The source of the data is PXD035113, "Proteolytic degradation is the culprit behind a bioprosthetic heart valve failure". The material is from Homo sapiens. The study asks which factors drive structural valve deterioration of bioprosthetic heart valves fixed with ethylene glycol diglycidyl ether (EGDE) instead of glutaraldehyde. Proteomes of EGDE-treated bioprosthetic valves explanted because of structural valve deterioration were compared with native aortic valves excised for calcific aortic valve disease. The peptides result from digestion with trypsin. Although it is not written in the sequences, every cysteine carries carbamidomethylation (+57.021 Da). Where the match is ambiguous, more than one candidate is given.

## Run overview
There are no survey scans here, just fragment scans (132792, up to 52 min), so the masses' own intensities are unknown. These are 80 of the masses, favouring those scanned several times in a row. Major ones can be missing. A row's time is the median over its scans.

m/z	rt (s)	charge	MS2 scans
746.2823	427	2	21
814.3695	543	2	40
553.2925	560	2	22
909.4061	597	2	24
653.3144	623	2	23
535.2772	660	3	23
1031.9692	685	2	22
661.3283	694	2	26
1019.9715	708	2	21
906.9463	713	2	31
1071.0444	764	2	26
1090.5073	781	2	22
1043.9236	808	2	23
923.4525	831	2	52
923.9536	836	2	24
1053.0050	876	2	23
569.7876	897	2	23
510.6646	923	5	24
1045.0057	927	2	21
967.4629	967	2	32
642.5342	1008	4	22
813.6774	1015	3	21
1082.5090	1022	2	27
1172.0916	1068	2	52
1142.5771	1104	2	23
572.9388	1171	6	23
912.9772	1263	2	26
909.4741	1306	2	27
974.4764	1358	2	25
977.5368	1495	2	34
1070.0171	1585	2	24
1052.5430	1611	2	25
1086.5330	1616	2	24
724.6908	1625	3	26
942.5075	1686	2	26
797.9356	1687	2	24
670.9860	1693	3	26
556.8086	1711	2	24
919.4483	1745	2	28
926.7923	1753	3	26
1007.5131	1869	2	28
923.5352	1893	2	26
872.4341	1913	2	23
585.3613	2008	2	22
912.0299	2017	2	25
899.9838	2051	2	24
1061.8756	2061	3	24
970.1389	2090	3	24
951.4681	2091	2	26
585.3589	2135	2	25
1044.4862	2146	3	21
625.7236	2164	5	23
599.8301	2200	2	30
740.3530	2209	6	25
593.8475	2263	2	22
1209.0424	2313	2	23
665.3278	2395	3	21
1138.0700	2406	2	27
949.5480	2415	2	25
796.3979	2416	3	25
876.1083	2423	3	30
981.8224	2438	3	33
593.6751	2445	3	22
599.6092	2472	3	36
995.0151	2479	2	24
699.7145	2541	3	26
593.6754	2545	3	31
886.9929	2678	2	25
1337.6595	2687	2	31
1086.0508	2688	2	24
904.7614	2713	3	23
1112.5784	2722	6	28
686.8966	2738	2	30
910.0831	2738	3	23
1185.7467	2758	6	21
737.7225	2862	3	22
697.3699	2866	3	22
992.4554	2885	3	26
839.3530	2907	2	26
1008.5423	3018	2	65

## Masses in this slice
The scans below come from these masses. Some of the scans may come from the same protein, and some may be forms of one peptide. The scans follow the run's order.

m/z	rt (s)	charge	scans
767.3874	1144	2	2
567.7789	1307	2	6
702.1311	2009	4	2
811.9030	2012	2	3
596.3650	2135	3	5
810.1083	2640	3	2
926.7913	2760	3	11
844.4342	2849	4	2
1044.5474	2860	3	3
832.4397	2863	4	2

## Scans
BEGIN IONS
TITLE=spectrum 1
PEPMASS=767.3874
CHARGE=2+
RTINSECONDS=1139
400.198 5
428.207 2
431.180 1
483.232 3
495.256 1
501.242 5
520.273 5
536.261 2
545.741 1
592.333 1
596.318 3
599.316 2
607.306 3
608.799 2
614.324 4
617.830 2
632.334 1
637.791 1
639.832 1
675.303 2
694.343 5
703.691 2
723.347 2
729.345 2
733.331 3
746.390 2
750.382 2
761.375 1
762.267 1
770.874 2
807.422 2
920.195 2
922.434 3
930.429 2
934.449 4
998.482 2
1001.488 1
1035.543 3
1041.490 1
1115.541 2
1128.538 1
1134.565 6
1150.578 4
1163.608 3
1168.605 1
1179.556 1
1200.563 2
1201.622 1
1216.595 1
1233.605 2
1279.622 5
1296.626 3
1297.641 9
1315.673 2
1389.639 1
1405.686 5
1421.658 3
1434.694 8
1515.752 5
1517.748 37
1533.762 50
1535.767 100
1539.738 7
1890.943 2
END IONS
Matched peaks:
400.20 → b3
428.21 → b7-18^2+
483.23 → b4-18
501.24 → b4
694.34 → b11^2+
934.45 → y7
1041.49 → b8-18
1134.57 → y9
1279.62 → y10-18
1297.64 → y10
1434.69 → y11
1533.76 → precursor
Proposed peptide: VHYTVCIWRN(+0.98)GK
Confidence in the match: 55%
Other candidates: VHYTVCIWR(+0.98)NGK, probability 25%

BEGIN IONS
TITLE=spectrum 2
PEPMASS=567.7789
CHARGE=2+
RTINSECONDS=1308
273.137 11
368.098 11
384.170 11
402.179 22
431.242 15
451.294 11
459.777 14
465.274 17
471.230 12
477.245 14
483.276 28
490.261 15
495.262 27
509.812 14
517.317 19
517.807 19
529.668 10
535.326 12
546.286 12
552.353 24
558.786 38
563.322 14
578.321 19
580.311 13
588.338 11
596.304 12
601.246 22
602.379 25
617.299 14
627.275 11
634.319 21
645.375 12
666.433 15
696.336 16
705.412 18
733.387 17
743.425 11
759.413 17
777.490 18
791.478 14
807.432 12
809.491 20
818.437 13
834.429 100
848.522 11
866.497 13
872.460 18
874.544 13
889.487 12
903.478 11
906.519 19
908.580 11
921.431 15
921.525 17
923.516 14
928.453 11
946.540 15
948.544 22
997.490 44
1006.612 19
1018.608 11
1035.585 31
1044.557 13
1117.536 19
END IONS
Matched peaks:
273.14 → a2
384.17 → b3-18
402.18 → b3
634.32 → y4
733.39 → y5
834.43 → y6
997.49 → y7
Proposed peptide: HYTVCIWR
Confidence in the match: 98%
Other candidates: none close

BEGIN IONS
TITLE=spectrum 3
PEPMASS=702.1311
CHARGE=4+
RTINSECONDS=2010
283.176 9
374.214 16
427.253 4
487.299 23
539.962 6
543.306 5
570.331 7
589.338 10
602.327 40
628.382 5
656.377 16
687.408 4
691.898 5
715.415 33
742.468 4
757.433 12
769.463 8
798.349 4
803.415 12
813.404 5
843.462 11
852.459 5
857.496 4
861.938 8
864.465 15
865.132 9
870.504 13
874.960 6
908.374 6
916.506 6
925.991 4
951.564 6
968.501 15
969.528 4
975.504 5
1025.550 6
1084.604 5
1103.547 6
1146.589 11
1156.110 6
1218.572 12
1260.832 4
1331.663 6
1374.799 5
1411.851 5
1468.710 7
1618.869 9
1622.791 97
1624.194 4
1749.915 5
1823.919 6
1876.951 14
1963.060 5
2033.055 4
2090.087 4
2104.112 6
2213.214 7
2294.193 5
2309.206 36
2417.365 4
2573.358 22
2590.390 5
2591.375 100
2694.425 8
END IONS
Matched peaks:
283.18 → PGK internal
374.21 → y3
427.25 → b8-17^2+
487.30 → y4
602.33 → y5
656.38 → PGKPYI internal
687.41 → PYILTV internal
715.42 → y6
757.43 → b7
843.46 → y7
864.47 → y23^3+
870.50 → b8
916.51 → b17^2+
968.50 → y17^2+
1103.55 → y9
1146.59 → y20-17^2+
1218.57 → y10
1331.66 → y11
1468.71 → y12
1622.79 → y14
1963.06 → b18
2309.21 → y20
2573.36 → y23-18
2591.38 → y23
Proposed peptide: ITPGKPYILTVPGHLDEMQLDIQAR
Confidence in the match: 99%
Other candidates: none close

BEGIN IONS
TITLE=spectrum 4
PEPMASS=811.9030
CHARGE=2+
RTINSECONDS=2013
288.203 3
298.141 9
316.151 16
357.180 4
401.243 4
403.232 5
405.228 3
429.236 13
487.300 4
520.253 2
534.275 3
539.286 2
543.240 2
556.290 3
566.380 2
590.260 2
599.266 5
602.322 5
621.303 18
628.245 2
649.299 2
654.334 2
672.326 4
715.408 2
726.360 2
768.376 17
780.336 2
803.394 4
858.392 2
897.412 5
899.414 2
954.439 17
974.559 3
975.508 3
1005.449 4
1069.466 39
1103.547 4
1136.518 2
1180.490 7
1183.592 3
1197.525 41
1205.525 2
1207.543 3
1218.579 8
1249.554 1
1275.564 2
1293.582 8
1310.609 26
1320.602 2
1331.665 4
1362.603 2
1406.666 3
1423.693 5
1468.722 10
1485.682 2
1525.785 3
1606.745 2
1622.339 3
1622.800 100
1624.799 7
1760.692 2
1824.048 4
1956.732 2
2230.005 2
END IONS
Against scan 3, the neutral mass is about 1182.70 Da lighter. The peaks in common include that scan's y4, y5, y6, y9, y10, y11 and y12.
Matched peaks:
405.23 → b4
487.30 → y4
520.25 → b5
602.32 → y5
621.30 → a6
649.30 → b6
715.41 → y6
726.36 → y12-17^2+
780.34 → b7
803.39 → precursor-17^2+
1103.55 → y9
1136.52 → b10
1218.58 → y10
1331.67 → y11
1468.72 → y12
1622.80 → precursor
Proposed peptide: PGHLDEMQLDIQAR
Confidence in the match: 90%
Other candidates: none close

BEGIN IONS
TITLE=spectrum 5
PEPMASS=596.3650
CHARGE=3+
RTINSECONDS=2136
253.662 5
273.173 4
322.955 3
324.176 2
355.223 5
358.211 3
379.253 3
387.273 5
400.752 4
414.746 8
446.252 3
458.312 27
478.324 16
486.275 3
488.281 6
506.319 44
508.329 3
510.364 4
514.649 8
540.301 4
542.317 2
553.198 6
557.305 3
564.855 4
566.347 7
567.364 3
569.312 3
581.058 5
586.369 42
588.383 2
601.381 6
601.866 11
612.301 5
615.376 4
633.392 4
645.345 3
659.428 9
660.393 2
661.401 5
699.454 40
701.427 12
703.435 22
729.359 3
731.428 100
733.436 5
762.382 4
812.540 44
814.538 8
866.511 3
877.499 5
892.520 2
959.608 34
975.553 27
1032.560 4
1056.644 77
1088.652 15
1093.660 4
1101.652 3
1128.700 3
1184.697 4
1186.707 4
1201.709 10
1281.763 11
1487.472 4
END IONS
Matched peaks:
253.66 → b4^2+
358.21 → PFL internal
379.25 → a3
387.27 → y3
414.75 → b8^2+
458.31 → y4
478.32 → a4
488.28 → b9^2+
506.32 → b4
586.37 → y5
660.39 → b6
699.45 → y6
703.44 → a7
731.43 → b7
812.54 → y7
959.61 → y8
975.55 → b9
1056.64 → y9
1088.65 → b10
1184.70 → y11
1201.71 → b11
1281.76 → y12
Proposed peptide: RHLVPGAPFLLQALVR
Confidence in the match: 99%
Other candidates: none close

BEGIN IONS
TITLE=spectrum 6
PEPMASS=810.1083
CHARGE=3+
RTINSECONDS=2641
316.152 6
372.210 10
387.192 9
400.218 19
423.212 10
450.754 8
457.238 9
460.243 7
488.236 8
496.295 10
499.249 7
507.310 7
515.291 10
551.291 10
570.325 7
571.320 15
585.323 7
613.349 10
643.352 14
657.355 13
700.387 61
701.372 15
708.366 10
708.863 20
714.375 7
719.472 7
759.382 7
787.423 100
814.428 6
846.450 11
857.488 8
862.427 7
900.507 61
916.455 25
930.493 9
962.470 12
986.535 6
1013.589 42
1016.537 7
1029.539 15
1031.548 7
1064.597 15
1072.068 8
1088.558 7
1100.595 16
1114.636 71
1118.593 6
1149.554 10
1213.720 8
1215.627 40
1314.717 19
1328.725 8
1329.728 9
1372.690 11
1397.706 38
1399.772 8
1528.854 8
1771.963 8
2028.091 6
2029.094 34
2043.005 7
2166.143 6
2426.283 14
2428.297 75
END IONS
Matched peaks:
316.15 → DVT internal
400.22 → b4
423.21 → b9^2+
450.75 → y8^2+
457.24 → b5
496.30 → y4
570.33 → b6
657.36 → b7
700.39 → y6
708.37 → b15^2+
714.38 → b8
787.42 → y7
900.51 → y8
916.46 → b10
986.54 → y19^2+
1013.59 → y9
1029.54 → b11
1064.60 → y21^2+
1100.60 → b12
1114.64 → y10
1118.59 → b23-18^2+
1213.72 → y11
1328.73 → y12
1329.73 → y12 13C
1397.71 → b15-18
1399.77 → y13
1771.96 → y17
2029.09 → y20
2428.30 → precursor
Proposed peptide: N(+0.98)GKVGLSGMAIADVTLLSGFHALR
Confidence in the match: 98%
Other candidates: none close

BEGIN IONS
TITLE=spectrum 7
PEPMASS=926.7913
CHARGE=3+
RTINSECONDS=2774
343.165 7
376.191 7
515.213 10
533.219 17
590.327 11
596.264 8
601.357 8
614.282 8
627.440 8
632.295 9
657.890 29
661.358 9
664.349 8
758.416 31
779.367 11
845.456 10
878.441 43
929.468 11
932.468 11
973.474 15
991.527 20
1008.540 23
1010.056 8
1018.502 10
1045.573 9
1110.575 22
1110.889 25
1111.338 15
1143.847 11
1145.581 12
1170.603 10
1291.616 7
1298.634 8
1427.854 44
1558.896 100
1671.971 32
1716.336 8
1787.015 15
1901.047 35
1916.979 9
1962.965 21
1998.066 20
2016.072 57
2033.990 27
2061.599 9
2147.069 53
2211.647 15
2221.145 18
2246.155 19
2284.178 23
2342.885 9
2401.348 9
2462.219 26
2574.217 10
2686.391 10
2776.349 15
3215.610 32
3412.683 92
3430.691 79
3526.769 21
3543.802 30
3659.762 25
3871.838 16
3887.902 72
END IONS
Matched peaks:
515.21 → b5-18
533.22 → b5
614.28 → b6-18
632.30 → b6
973.47 → y17-17^2+
1298.63 → b13-17
1962.97 → y17
2033.99 → y18
2147.07 → y19
2246.16 → y20
2462.22 → y22
Proposed peptide: STQDTVIALDALSAYWIASHTTEER
Confidence in the match: 60%
Other candidates: none close

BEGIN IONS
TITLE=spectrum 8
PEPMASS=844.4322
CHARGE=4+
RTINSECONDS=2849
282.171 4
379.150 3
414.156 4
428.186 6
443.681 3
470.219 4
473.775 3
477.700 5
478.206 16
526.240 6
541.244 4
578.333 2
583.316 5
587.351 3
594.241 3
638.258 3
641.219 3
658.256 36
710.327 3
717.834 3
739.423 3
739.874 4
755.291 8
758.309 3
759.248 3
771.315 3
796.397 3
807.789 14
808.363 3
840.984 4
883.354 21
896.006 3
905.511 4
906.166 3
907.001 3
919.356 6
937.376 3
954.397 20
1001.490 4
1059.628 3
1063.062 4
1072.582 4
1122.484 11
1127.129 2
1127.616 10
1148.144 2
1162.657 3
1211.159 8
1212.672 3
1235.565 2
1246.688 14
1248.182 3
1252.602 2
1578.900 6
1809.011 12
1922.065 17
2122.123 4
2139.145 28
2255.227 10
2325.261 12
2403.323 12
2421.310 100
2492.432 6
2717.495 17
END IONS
Matched peaks:
414.16 → b4
473.78 → y8^2+
541.24 → PM(+15.99)PQA internal
583.32 → y5
641.22 → b6-17
658.26 → b6
739.42 → y13^2+
755.29 → b7
807.79 → y21^3+
883.35 → b8
896.01 → y16-18^2+
937.38 → b9-17
954.40 → b9
1059.63 → y9
1122.48 → b11
1127.13 → y19^2+
1162.66 → y20^2+
1211.16 → y21^2+
1235.57 → b12
1246.69 → y22^2+
1578.90 → y14
1809.01 → y16
1922.07 → y17
2122.12 → y18-18
2403.32 → y21-18
2421.31 → y21
2717.50 → y24
Proposed peptide: NPSDPM(+15.99)PQAPALW(+31.99)IETTAYALLHLLLHEGK
Confidence in the match: 45%
Other candidates: NPSDP(+15.99)MPQAPALW(+31.99)IETTAYALLHLLLHEGK, probability 40%; NP(+15.99)SDPMPQAPALW(+31.99)IETTAYALLHLLLHEGK, probability 5%

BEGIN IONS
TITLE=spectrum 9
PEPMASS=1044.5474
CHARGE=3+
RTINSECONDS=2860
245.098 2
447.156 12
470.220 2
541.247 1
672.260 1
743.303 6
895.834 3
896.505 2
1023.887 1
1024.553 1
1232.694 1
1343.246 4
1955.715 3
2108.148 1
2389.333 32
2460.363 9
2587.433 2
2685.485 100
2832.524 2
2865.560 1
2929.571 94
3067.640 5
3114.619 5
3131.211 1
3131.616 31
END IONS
Matched peaks:
245.10 → PM(+15.99) internal
447.16 → b4
541.25 → PM(+15.99)PQA internal
672.26 → b6
743.30 → b7
1343.25 → y24^2+
2108.15 → y18
2389.33 → y21
2460.36 → y22
2685.49 → y24
2832.52 → y25
2865.56 → y26-64
2929.57 → y26
3131.62 → precursor
Proposed peptide: SDPM(+15.99)PQAPALWIETTAYALLHLLLHEGK
Confidence in the match: 30%
Other candidates: SDP(+15.99)MPQAPALWIETTAYALLHLLLHEGK, probability 25%

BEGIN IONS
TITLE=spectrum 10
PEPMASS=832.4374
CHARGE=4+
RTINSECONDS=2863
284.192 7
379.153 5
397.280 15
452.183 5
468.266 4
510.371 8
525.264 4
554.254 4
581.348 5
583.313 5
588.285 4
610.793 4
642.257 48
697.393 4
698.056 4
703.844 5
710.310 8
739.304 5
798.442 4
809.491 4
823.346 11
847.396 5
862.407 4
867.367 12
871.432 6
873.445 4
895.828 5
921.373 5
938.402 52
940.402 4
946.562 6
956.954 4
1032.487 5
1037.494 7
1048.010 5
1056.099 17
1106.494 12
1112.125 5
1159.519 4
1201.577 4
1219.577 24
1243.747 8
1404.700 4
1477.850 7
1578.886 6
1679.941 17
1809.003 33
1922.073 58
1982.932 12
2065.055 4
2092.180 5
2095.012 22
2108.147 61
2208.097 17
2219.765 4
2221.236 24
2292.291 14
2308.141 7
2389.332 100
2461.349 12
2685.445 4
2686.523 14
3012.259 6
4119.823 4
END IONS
Matched peaks:
581.35 → PALWI internal
583.31 → y5
642.26 → b6
739.30 → b7
809.49 → y7
867.37 → b8
895.83 → y24^3+
921.37 → b9-17
938.40 → b9
946.56 → y8
1106.49 → b11
1201.58 → b12-18
1219.58 → b12
1243.75 → y11
1477.85 → y13
1578.89 → y14
1679.94 → y15
1809.00 → y16
1922.07 → y17
2108.15 → y18
2221.24 → y19
2292.29 → y20
2389.33 → y21
2685.45 → y24
Proposed peptide: NPSDPMPQAPALWIETTAYALLHLLLHEGK
Confidence in the match: 98%
Other candidates: none close

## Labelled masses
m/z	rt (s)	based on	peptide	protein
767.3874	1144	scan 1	VHYTVCIWRN(+0.98)GK (site uncertain)	C4B (or a close relative)
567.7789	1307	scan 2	HYTVCIWR	C4B (or a close relative)
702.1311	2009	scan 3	ITPGKPYILTVPGHLDEMQLDIQAR	C4B (or a close relative)
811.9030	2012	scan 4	PGHLDEMQLDIQAR	C4B (or a close relative)
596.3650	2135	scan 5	RHLVPGAPFLLQALVR	C4B (or a close relative)
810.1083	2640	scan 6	N(+0.98)GKVGLSGMAIADVTLLSGFHALR	C4B (or a close relative)
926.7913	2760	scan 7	STQDTVIALDALSAYWIASHTTEER (uncertain)	C4B (or a close relative), if the peptide is right
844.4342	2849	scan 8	NPSDPM(+15.99)PQAPALW(+31.99)IETTAYALLHLLLHEGK (site uncertain)	C4B (or a close relative)
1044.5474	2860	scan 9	SDPM(+15.99)PQAPALWIETTAYALLHLLLHEGK (only a guess)	C4B (or a close relative), if the peptide is right
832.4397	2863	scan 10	NPSDPMPQAPALWIETTAYALLHLLLHEGK	C4B (or a close relative)

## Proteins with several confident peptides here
- Scans 1, 2, 3, 4, 5, 6, 8 and 10: 7 peptides of Complement C4-B (C4B, P0C0L5). These scans cover residues 245-269, 376-391, 1249-1278 and 1466-1498 of its 1744 residues. Each could also come from a close relative. Scans 7 and 9 may belong here too.